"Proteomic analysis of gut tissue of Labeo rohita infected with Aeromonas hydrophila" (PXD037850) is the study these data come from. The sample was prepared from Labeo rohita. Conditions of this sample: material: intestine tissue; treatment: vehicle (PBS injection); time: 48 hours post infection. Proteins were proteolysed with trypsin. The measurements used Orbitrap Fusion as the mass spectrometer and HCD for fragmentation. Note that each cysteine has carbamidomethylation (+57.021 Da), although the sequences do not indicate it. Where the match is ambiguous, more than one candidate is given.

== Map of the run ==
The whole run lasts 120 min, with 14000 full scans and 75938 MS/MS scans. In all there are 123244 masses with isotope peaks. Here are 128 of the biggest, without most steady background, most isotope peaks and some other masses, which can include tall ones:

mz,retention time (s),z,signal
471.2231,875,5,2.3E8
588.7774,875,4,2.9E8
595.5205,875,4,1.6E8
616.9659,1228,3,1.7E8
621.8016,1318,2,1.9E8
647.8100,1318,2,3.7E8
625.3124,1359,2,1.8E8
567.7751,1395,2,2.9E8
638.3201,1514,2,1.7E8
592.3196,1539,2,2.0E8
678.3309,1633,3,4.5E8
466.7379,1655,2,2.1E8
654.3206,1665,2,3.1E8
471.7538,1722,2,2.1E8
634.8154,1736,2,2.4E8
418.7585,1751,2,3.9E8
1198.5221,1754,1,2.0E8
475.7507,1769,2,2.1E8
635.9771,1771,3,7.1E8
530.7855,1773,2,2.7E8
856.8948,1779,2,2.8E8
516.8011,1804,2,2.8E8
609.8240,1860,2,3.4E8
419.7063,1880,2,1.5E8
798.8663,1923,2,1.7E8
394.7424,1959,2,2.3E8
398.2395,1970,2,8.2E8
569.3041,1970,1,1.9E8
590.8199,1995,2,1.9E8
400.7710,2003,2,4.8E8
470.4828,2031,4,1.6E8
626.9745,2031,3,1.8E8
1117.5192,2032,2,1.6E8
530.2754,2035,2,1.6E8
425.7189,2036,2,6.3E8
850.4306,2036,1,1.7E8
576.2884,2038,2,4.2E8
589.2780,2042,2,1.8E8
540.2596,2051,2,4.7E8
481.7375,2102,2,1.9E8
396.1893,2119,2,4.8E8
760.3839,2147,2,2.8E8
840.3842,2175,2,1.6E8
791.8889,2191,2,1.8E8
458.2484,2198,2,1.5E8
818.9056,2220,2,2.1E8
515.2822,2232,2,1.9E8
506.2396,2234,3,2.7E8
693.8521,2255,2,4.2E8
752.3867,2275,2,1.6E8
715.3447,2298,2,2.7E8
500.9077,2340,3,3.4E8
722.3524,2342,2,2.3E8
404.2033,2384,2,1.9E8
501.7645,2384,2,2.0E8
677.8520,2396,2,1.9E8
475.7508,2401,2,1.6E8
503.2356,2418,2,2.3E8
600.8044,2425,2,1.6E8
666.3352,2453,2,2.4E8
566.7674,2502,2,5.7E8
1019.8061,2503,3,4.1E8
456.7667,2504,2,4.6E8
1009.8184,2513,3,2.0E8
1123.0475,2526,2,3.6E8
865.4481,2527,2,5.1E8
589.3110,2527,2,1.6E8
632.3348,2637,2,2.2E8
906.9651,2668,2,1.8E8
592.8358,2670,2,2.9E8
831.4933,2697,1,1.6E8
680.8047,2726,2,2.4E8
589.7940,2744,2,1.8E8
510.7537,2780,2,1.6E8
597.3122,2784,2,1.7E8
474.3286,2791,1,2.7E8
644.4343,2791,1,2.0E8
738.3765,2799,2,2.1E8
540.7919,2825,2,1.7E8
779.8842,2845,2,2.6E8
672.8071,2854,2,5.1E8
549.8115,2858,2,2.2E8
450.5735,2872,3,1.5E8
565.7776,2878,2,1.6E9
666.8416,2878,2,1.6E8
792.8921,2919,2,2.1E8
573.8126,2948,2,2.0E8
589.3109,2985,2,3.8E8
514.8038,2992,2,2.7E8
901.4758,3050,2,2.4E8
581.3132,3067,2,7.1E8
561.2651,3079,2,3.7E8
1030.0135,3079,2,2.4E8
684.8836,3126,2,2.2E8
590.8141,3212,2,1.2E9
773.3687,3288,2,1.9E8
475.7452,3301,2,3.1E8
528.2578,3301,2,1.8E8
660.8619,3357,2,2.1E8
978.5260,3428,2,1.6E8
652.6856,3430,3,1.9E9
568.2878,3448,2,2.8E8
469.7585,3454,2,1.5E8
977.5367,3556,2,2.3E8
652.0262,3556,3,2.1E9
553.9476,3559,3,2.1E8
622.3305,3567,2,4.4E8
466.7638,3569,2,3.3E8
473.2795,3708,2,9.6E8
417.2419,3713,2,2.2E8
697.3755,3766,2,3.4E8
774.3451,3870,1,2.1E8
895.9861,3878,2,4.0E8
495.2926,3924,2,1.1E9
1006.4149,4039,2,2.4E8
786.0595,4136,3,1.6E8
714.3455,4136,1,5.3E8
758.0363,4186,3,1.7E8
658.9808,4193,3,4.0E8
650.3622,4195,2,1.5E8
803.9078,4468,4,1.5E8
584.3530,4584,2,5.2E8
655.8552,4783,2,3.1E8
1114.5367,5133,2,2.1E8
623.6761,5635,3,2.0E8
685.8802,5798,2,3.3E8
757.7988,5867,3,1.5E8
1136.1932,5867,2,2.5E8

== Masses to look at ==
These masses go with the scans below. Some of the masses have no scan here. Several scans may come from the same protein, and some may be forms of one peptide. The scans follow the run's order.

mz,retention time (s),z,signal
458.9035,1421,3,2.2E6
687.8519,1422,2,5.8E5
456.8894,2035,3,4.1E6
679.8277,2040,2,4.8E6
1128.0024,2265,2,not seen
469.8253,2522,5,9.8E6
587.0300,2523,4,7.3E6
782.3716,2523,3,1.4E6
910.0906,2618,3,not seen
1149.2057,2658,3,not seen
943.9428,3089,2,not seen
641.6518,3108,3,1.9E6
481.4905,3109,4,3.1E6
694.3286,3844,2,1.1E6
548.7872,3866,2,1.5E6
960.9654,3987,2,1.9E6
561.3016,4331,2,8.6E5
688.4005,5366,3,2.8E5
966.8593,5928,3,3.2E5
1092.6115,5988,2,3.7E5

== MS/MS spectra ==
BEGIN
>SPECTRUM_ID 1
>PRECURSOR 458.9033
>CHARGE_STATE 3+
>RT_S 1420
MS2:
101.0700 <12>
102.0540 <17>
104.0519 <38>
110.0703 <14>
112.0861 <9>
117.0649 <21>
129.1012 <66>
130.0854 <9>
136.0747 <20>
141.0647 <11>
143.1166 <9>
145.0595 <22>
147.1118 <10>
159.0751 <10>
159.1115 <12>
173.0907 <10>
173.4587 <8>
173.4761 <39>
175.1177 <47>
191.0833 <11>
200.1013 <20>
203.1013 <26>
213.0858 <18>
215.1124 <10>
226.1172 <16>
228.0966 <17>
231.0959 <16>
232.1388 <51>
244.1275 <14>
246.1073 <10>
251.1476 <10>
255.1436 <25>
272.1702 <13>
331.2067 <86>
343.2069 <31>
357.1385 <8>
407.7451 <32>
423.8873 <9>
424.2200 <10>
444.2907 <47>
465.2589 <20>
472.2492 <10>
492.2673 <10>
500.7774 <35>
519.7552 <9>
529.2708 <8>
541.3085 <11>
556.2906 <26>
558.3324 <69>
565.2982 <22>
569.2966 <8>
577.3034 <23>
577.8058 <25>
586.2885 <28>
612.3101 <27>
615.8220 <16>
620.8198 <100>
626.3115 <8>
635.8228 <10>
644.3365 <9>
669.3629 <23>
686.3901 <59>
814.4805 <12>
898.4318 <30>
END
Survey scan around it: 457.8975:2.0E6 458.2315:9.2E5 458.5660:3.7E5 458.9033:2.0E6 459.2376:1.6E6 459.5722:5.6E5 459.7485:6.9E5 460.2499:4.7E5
Rank 1: SGTEADKQNLVGR, high
Protein: Caspase-6 (H4Q32_029001, A0ABQ8L7Y8)
Peak labels:
- 101.0700: imm Q
- 102.0540: imm E
- 112.0861: imm R-NH3
- 117.0649: a2
- 141.0647: internal-GT-H2O
- 145.0595: b2
- 159.0751: internal-GT
- 175.1177: y1
- 203.1013: internal-TE-CO
- 213.0858: internal-TE-H2O
- 215.1124: y2-NH3
- 228.0966: b3-H2O
- 231.0959: internal-TE
- 232.1388: y2
- 244.1275: internal-DK
- 246.1073: b3
- 331.2067: y3
- 357.1385: b4-H2O
- 407.7451: y7(2+)
- 444.2907: y4
- 465.2589: y8(2+)
- 492.2673: y9-NH3(2+)
- 500.7774: y9(2+)
- 541.3085: y5-NH3
- 556.2906: y10-H2O(2+)
- 558.3324: y5
- 565.2982: y10(2+)
- 615.8220: y11(2+)
- 635.8228: y12-NH3(2+)
- 644.3365: y12(2+)
- 669.3629: y6-NH3
- 686.3901: y6
- 814.4805: y7
Further peaks fit a co-eluting peptide: MSVRPSQGGEAPR (3+), giving y2 272.1702, y3 343.2069, y4 472.2492, y5 529.2708, y6 586.2885, y9 898.4318

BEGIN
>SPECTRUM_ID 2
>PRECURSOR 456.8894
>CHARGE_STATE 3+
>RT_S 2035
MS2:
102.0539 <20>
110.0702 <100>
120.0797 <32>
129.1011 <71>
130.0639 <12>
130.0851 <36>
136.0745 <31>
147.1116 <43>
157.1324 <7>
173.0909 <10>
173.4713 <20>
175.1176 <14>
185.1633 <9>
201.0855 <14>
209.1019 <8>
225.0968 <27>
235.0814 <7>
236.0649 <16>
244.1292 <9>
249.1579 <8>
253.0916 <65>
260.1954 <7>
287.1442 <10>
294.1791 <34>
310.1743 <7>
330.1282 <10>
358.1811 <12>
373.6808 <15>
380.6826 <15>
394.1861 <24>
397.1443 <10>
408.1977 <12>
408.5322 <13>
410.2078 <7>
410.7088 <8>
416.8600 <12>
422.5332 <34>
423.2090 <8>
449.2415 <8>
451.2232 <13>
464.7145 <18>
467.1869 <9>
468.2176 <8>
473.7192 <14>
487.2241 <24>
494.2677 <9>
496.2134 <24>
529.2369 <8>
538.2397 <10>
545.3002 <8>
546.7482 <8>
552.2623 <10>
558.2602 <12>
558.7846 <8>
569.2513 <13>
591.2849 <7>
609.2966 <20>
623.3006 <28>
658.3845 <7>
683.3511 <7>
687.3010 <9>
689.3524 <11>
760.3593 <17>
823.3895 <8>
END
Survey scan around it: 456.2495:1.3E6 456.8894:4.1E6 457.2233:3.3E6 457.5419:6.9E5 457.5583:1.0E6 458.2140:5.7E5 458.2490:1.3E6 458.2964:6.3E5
Rank 1: DHSGVLHAEEFK, high
Protein: Alpha-actinin-4 (H4Q32_013413, A0ABQ8M0S2)
Peak labels:
- 102.0539: imm E
- 110.0702: imm H
- 120.0797: imm F
- 129.1011: y1-H2O
- 130.0851: y1-NH3
- 147.1116: y1
- 173.0909: internal-AE-CO
- 201.0855: internal-AE
- 209.1019: internal-HA
- 225.0968: a2
- 235.0814: b2-H2O
- 244.1292: internal-SGV
- 253.0916: b2
- 294.1791: y2
- 330.1282: internal-AEE
- 373.6808: b7(2+)
- 380.6826: y6(2+)
- 397.1443: b4
- 464.7145: b9-H2O(2+)
- 467.1869: internal-HAEE
- 468.2176: a5
- 473.7192: b9(2+)
- 496.2134: b5
- 529.2369: b10-H2O(2+)
- 538.2397: b10(2+)
- 552.2623: y4
- 558.7846: y10(2+)
- 591.2849: b6-H2O
- 609.2966: b6
- 623.3006: y5
- 760.3593: y6

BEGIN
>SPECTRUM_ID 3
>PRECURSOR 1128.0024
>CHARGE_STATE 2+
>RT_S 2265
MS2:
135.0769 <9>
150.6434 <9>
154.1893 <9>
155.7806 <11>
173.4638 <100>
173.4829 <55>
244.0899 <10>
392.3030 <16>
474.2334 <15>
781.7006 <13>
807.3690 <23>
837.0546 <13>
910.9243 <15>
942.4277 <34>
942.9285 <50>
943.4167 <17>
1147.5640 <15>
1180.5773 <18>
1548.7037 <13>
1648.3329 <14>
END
Rank 1: unassigned

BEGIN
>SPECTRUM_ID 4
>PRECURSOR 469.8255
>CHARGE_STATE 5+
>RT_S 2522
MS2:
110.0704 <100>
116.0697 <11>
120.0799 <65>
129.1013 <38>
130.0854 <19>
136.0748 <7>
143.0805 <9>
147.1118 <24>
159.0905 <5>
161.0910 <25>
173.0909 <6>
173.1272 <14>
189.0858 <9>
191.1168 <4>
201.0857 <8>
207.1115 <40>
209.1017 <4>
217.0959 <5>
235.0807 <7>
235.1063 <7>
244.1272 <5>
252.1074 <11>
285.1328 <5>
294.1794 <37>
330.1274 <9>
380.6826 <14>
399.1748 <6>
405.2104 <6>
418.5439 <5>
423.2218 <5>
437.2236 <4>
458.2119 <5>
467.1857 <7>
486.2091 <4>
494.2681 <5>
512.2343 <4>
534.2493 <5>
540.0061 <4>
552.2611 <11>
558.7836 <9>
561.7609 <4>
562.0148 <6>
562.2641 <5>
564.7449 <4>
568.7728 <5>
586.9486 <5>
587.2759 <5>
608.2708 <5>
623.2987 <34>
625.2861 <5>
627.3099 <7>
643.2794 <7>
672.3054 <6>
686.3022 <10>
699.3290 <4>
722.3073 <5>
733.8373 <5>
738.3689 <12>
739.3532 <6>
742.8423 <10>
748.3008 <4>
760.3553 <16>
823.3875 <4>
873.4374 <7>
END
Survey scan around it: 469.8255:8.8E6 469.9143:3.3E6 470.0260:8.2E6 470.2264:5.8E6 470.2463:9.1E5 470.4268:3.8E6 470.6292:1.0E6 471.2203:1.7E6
Against scan 2, this peptide measures about 976.44 Da heavier. Recurring here: that scan's y1, y2, y4, y5, y6, y6(2+) and y10(2+).
Rank 1: TSFNHFDKDHSGVLHAEEFK, high
Protein: Alpha-actinin-4 (H4Q32_013413, A0ABQ8M0S2)
Peak labels:
- 110.0704: imm H
- 120.0799: imm F
- 129.1013: y1-H2O
- 130.0854: y1-NH3
- 147.1118: y1
- 161.0910: a2
- 173.0909: internal-AE-CO
- 189.0858: b2
- 201.0857: internal-AE
- 207.1115: internal-SF-CO
- 209.1017: internal-HA
- 217.0959: internal-SF-H2O
- 235.1063: internal-SF
- 244.1272: internal-DK
- 252.1074: internal-NH
- 285.1328: internal-HF
- 294.1794: y2
- 330.1274: internal-AEE
- 380.6826: y6(2+)
- 399.1748: internal-FNH
- 405.2104: y3-H2O
- 418.5439: y11(3+)
- 423.2218: y3
- 437.2236: y7(2+)
- 467.1857: internal-HAEE
- 486.2091: internal-SFNH
- 534.2493: y4-H2O
- 552.2611: y4
- 558.7836: y10(2+)
- 586.9486: y15(3+)
- 623.2987: y5
- 627.3099: y11(2+)
- 760.3553: y6
- 873.4374: y7

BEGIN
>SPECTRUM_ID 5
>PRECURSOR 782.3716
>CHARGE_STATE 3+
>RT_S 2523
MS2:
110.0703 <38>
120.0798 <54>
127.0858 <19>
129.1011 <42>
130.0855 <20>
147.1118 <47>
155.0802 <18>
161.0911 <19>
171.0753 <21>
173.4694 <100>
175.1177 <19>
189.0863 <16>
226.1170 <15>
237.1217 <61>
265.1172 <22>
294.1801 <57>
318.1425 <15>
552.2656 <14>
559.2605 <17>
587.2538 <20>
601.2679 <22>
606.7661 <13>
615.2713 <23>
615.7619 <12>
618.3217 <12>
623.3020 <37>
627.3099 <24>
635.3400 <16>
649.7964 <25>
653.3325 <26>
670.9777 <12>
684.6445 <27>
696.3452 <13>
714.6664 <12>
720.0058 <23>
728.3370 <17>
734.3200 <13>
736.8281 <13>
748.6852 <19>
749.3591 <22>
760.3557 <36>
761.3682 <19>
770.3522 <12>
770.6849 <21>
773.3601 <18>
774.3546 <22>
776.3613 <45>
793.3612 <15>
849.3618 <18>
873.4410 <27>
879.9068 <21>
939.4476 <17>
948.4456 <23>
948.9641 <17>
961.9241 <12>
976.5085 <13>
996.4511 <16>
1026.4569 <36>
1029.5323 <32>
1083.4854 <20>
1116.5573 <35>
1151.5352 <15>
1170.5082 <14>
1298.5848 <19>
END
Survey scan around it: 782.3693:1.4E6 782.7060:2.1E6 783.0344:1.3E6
Same neutral mass as scan 4, at another charge and at about the same time. Recurring here: scan 4's b2, y1, y2, y4, y5, y6, y7 and y11(2+).
Rank 1: TSFNHFDKDHSGVLHAEEFK, high
Protein: Alpha-actinin-4 (H4Q32_013413, A0ABQ8M0S2)
Peak labels:
- 110.0703: imm H
- 120.0798: imm F
- 129.1011: y1-H2O
- 130.0855: y1-NH3
- 147.1118: y1
- 161.0911: a2
- 171.0753: b2-H2O
- 189.0863: b2
- 294.1801: y2
- 318.1425: b3-H2O
- 552.2656: y4
- 559.2605: a5
- 587.2538: b5
- 615.2713: b10(2+)
- 623.3020: y5
- 627.3099: y11(2+)
- 734.3200: b6
- 736.8281: b13(2+)
- 748.6852: y19(3+)
- 760.3557: y6
- 776.3613: prec-H2O(3+)
- 793.3612: b14(2+)
- 849.3618: b7
- 873.4410: y7
- 879.9068: y15(2+)
- 939.4476: y16-H2O(2+)
- 948.4456: y16(2+)
- 961.9241: b17(2+)
- 996.4511: y17-H2O(2+)
- 1026.4569: b18(2+)
- 1029.5323: y9
- 1116.5573: y10

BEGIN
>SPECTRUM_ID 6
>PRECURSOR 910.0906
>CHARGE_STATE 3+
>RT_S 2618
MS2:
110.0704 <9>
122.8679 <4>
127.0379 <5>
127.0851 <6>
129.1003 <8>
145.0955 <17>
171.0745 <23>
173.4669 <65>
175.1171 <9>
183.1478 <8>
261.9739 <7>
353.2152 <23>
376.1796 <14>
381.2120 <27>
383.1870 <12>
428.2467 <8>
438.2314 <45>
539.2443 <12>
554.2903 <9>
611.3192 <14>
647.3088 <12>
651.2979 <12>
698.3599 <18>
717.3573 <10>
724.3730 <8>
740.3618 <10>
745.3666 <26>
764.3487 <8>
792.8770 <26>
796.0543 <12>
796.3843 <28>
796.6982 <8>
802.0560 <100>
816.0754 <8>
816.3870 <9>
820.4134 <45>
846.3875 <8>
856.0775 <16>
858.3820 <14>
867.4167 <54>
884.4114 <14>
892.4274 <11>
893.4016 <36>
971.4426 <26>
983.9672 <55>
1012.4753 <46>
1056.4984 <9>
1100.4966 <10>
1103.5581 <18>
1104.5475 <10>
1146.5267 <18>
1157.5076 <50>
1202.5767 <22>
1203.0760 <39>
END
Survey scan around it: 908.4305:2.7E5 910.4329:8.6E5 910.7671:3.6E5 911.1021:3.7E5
Rank 1: unknown

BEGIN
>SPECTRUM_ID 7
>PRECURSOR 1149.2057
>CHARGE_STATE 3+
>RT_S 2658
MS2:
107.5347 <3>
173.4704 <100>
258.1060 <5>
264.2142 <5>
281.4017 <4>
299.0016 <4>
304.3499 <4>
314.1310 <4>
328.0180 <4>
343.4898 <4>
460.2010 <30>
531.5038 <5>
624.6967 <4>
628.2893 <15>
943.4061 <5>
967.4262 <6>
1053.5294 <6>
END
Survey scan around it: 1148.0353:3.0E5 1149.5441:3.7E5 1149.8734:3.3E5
Rank 1: no peptide assigned

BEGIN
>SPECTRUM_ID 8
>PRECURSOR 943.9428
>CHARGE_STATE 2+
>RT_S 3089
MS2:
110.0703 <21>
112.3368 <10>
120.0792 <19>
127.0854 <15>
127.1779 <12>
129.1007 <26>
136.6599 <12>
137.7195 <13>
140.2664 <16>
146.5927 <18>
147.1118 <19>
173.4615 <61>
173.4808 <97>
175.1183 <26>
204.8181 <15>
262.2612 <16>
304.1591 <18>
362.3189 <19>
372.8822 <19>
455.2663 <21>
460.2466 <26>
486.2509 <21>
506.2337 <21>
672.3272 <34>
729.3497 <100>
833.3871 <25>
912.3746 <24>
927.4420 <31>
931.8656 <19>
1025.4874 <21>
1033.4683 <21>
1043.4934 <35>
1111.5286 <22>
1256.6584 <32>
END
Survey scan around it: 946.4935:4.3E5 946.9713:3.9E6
Rank 1: VGVDTDQENSIGPDGVER, fairly high
Protein: Sodium/hydrogen exchanger 6 (H4Q32_020839, A0ABQ8M1Q6)
Peak labels:
- 129.1007: a2
- 175.1183: y1
- 304.1591: y2
- 460.2466: y4
- 672.3272: y6
- 729.3497: y7
- 1025.4874: y10-H2O
- 1043.4934: y10

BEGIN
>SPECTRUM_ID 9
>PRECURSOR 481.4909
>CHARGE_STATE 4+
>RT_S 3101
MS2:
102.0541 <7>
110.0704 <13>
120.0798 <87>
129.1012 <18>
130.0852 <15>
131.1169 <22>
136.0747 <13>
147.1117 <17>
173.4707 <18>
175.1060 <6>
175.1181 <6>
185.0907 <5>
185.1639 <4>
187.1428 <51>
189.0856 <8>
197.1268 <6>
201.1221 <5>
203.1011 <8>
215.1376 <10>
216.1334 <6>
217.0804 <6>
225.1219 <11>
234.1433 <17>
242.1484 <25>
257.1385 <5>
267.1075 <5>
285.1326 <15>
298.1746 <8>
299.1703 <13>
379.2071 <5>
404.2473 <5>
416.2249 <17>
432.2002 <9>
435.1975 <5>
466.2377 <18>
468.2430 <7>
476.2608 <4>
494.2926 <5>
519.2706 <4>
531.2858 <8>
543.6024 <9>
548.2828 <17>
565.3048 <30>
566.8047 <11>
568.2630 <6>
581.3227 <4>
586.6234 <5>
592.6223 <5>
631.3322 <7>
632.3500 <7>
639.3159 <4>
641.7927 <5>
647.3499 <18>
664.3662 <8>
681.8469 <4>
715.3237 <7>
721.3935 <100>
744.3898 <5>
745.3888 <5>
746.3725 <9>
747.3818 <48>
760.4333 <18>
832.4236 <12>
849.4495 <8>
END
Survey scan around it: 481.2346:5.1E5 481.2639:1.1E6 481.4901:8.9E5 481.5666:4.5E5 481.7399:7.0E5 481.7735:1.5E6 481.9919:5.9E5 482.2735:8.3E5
Rank 1: FFHETEAQRPADFLSK, high
Protein: NADH dehydrogenase [ubiquinone] 1 alpha subcomplex subunit 6 (H4Q32_026540, A0ABQ8MVG7)
Peak labels:
- 102.0541: imm E
- 110.0704: imm H
- 120.0798: imm F
- 129.1012: y1-H2O
- 130.0852: y1-NH3
- 147.1117: y1
- 216.1334: y2-H2O
- 234.1433: y2
- 432.2002: b3
- 494.2926: y4
- 531.2858: y9(2+)
- 543.6024: y14(3+)
- 566.8047: y10(2+)
- 592.6223: y15(3+)
- 631.3322: y11(2+)
- 681.8469: y12(2+)
- 715.3237: b12(2+)
- 746.3725: y13(2+)
Further peaks fit a co-eluting peptide: LQGVVSFGR (2+), giving y1 175.1181, b2 242.1484, b3 299.1703, y3 379.2071, y4 466.2377, y5 565.3048, y7 721.3935, y8 849.4495

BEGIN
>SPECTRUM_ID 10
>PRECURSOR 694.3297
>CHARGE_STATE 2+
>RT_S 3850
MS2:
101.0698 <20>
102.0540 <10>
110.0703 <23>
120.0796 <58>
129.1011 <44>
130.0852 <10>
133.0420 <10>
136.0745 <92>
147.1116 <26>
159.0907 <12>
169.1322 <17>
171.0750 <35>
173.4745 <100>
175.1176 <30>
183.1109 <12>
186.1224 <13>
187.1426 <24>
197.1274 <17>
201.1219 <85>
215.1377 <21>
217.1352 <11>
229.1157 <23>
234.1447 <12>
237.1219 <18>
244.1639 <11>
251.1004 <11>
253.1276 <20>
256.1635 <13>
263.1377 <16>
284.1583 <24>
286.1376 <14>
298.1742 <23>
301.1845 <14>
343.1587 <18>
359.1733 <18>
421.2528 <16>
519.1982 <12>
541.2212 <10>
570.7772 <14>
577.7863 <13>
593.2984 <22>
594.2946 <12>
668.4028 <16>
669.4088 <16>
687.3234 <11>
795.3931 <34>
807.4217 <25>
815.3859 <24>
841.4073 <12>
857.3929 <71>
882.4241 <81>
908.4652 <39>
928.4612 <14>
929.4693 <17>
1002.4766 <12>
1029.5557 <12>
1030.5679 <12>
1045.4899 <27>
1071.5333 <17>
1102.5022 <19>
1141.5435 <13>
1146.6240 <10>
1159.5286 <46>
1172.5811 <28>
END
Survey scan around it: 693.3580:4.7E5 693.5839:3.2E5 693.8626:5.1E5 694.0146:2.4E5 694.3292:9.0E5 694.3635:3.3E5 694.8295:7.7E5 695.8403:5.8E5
Rank 1: DLGGYSTTGDFVR, high
Protein: P2X purinoceptor 4 (H4Q32_019568, A0ABQ8LLD3)
Peak labels:
- 120.0796: imm F
- 136.0745: imm Y
- 175.1176: y1
- 201.1219: a2
- 229.1157: b2
- 286.1376: b3
- 343.1587: b4
- 421.2528: y3
- 593.2984: y5
- 795.3931: y7
- 882.4241: y8
- 1045.4899: y9
- 1102.5022: y10
- 1159.5286: y11

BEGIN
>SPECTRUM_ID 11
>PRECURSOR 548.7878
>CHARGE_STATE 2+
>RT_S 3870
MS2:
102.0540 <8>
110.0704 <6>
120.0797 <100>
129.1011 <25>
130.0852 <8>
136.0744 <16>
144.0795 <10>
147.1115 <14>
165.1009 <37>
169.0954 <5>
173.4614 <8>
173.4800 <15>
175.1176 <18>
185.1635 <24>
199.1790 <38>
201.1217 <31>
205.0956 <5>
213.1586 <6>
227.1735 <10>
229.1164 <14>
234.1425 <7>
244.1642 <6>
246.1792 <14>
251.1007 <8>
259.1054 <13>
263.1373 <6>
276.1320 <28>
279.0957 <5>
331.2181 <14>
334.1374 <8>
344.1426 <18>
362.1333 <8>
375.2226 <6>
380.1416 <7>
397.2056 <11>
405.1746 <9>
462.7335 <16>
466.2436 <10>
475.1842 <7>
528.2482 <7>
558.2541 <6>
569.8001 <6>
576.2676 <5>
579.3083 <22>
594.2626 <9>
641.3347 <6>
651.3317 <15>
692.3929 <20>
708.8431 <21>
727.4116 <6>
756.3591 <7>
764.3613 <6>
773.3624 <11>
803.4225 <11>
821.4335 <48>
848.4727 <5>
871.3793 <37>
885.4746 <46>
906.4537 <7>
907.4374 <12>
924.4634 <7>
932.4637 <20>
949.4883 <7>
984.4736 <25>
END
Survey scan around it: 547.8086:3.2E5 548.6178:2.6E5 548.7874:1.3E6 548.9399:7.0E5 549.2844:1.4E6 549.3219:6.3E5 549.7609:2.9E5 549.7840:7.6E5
Rank 1: FQELGFEVK, high
Protein: Caspase-6 (H4Q32_029001, A0ABQ8L7Y8)
Peak labels:
- 102.0540: imm E
- 120.0797: imm F
- 129.1011: y1-H2O
- 130.0852: y1-NH3
- 147.1115: y1
- 246.1792: y2
- 259.1054: b2-NH3
- 276.1320: b2
- 334.1374: internal-GFE
- 375.2226: y3
- 405.1746: b3
- 466.2436: y8-H2O(2+)
- 558.2541: b5-NH3
- 579.3083: y5
- 692.3929: y6
- 803.4225: y7-H2O
- 821.4335: y7
- 932.4637: y8-NH3
- 949.4883: y8

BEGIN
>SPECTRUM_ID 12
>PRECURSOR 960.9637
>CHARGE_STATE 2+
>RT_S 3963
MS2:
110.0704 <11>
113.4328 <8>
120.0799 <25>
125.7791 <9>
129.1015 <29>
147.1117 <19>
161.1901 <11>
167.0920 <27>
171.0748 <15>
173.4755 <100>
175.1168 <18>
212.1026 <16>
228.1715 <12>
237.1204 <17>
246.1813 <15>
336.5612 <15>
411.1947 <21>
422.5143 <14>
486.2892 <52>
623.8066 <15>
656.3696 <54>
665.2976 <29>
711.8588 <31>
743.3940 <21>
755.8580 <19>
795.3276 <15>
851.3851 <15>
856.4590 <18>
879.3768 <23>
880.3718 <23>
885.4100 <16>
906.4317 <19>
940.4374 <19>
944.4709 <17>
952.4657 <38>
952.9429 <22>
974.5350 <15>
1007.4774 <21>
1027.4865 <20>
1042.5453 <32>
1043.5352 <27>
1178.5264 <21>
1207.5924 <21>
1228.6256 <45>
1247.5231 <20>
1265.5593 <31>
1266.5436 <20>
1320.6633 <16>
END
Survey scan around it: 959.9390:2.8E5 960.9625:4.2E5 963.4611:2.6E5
Rank 1: unknown

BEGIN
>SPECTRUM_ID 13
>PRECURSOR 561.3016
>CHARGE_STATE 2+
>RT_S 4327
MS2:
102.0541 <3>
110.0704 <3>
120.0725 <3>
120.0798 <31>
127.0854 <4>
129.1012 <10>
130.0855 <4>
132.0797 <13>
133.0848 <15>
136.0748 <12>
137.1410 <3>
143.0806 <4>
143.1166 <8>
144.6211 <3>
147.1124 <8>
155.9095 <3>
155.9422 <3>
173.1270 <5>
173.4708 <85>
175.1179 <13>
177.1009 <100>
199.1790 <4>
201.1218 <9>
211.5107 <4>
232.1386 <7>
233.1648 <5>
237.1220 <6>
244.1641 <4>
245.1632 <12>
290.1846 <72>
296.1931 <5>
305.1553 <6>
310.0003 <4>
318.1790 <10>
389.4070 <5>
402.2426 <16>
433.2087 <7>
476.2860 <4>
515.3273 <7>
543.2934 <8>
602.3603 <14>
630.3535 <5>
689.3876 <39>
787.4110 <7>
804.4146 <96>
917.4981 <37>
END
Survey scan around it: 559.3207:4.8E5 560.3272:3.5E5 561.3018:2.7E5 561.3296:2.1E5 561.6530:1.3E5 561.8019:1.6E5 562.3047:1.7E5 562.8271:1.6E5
Rank 1: not identified

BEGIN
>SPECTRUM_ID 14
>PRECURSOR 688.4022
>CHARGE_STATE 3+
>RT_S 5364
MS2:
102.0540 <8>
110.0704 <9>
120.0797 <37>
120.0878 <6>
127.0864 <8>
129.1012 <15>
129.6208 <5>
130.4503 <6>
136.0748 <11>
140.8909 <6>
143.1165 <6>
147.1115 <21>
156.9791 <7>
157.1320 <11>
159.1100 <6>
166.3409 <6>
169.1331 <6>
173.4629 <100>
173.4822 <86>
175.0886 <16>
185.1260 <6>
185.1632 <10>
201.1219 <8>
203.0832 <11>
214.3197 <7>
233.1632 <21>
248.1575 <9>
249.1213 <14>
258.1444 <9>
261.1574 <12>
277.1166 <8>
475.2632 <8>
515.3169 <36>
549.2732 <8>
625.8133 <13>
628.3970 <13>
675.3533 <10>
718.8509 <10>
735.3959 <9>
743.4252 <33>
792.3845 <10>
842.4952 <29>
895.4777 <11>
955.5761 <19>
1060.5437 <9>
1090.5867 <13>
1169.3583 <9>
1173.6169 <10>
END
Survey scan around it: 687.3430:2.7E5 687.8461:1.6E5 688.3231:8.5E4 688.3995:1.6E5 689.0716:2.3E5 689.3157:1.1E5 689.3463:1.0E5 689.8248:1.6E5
Rank 1: IFSPHVVNLTLVDLPGITK, fairly high
Protein: Dynamin-1-like protein (H4Q32_018421, A0ABQ8LCB3)
Peak labels:
- 110.0704: imm H
- 120.0797: imm F
- 129.1012: y1-H2O
- 147.1115: y1
- 201.1219: y4-NH3(2+)
- 233.1632: a2
- 248.1575: y2
- 261.1574: b2
- 515.3169: y5
- 628.3970: y6
- 743.4252: y7
- 842.4952: y8
- 955.5761: y9
- 1090.5867: b10-H2O

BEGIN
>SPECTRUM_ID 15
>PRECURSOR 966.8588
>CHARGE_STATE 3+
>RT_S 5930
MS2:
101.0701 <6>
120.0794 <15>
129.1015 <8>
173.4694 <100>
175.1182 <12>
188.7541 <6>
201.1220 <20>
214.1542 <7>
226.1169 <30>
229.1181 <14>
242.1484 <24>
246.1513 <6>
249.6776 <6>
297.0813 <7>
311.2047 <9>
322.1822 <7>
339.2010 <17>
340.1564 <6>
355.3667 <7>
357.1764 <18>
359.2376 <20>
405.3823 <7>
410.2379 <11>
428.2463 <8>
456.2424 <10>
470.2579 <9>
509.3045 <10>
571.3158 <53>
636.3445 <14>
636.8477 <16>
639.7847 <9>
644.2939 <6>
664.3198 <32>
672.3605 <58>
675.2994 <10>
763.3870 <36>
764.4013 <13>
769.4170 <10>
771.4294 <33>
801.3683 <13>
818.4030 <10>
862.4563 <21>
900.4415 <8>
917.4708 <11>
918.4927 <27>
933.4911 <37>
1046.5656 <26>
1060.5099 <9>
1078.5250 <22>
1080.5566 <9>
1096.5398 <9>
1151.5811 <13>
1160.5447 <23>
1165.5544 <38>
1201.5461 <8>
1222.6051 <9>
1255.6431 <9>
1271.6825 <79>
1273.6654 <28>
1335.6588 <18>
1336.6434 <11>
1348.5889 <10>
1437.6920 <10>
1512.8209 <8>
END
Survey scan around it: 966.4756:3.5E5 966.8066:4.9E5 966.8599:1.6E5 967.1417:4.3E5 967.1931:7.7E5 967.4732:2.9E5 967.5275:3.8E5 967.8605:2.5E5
Rank 1: LQDVFNTVGADIIQLPQIAVVGTQSSGK, high
Protein: Dynamin-1-like protein (H4Q32_018421, A0ABQ8LCB3)
Peak labels:
- 101.0701: imm Q
- 120.0794: imm F
- 129.1015: y1-H2O
- 214.1542: a2
- 242.1484: b2
- 339.2010: internal-QLP
- 357.1764: b3
- 410.2379: internal-PQIA
- 428.2463: a4
- 456.2424: b4
- 470.2579: internal-DIIQ
- 509.3045: internal-PQIAV
- 636.3445: y13(2+)
- 636.8477: y13(2+) iso1
- 664.3198: y7
- 763.3870: y8
- 801.3683: b7-NH3
- 818.4030: b7
- 862.4563: y9
- 900.4415: b8-NH3
- 917.4708: b8
- 918.4927: y18-H2O(2+)
- 933.4911: y10
- 1046.5656: y11
- 1160.5447: b11
- 1271.6825: y13
- 1512.8209: y15

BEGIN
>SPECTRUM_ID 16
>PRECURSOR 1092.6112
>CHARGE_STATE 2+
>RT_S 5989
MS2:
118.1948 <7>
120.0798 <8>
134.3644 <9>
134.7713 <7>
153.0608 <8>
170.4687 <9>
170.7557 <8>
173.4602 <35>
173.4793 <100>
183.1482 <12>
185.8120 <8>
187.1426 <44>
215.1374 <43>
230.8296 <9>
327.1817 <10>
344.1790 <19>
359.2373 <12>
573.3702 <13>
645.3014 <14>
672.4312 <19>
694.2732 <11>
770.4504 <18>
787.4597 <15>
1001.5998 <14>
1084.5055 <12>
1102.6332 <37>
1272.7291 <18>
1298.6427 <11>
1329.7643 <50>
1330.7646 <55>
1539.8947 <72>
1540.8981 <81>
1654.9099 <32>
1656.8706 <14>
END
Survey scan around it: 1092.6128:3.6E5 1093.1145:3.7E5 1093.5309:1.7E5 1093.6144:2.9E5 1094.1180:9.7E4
Rank 1: TLESVDPLGGLTTIDVLTAIR, high
Protein: Dynamin-1-like protein (H4Q32_018421, A0ABQ8LCB3)
Peak labels:
- 187.1426: a2
- 215.1374: b2
- 344.1790: b3
- 359.2373: y3
- 573.3702: y5
- 645.3014: b6
- 672.4312: y6
- 770.4504: y15(2+)
- 787.4597: y7
- 1001.5998: y9
- 1102.6332: y10
- 1272.7291: y12
- 1329.7643: y13
- 1330.7646: y13 iso1
- 1539.8947: y15
- 1540.8981: y15 iso1
- 1654.9099: y16

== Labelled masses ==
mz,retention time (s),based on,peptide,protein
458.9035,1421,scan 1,SGTEADKQNLVGR,Caspase-6 (A0ABQ8L7Y8)
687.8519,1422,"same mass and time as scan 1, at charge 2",SGTEADKQNLVGR,Caspase-6 (A0ABQ8L7Y8)
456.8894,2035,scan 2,DHSGVLHAEEFK,Alpha-actinin-4 (A0ABQ8M0S2)
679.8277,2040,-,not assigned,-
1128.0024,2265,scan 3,not assigned,-
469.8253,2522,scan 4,TSFNHFDKDHSGVLHAEEFK,Alpha-actinin-4 (A0ABQ8M0S2)
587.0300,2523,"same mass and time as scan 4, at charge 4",TSFNHFDKDHSGVLHAEEFK,Alpha-actinin-4 (A0ABQ8M0S2)
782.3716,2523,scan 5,TSFNHFDKDHSGVLHAEEFK,Alpha-actinin-4 (A0ABQ8M0S2)
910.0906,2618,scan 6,not assigned,-
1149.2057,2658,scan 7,not assigned,-
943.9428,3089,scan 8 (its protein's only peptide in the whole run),VGVDTDQENSIGPDGVER,Sodium/hydrogen exchanger 6 (A0ABQ8M1Q6) (rests on one peptide)
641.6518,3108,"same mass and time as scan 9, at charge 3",FFHETEAQRPADFLSK,NADH dehydrogenase [ubiquinone] 1 alpha subcomplex subunit 6 (A0ABQ8MVG7)
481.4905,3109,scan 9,FFHETEAQRPADFLSK,NADH dehydrogenase [ubiquinone] 1 alpha subcomplex subunit 6 (A0ABQ8MVG7)
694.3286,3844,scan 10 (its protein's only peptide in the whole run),DLGGYSTTGDFVR,P2X purinoceptor 4 (A0ABQ8LLD3) (rests on one peptide)
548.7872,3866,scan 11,FQELGFEVK,Caspase-6 (A0ABQ8L7Y8)
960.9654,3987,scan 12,not assigned,-
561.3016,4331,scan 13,not assigned,-
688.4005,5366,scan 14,IFSPHVVNLTLVDLPGITK,Dynamin-1-like protein (A0ABQ8LCB3)
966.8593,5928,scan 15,LQDVFNTVGADIIQLPQIAVVGTQSSGK,Dynamin-1-like protein (A0ABQ8LCB3)
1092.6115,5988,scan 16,TLESVDPLGGLTTIDVLTAIR,Dynamin-1-like protein (A0ABQ8LCB3)

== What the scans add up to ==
- Scans 1 and 11: 2 peptides of Caspase-6 (H4Q32_029001, A0ABQ8L7Y8). These scans cover residues 75-96 of its 300 residues.
- Scans 2, 4 and 5: 2 peptides of Alpha-actinin-4 (H4Q32_013413, A0ABQ8M0S2). These scans cover residues 895-914 of its 965 residues.
- Scans 14, 15 and 16: 3 peptides of Dynamin-1-like protein (H4Q32_018421, A0ABQ8LCB3). These scans cover residues 28-55, 150-168 and 393-413 of its 732 residues.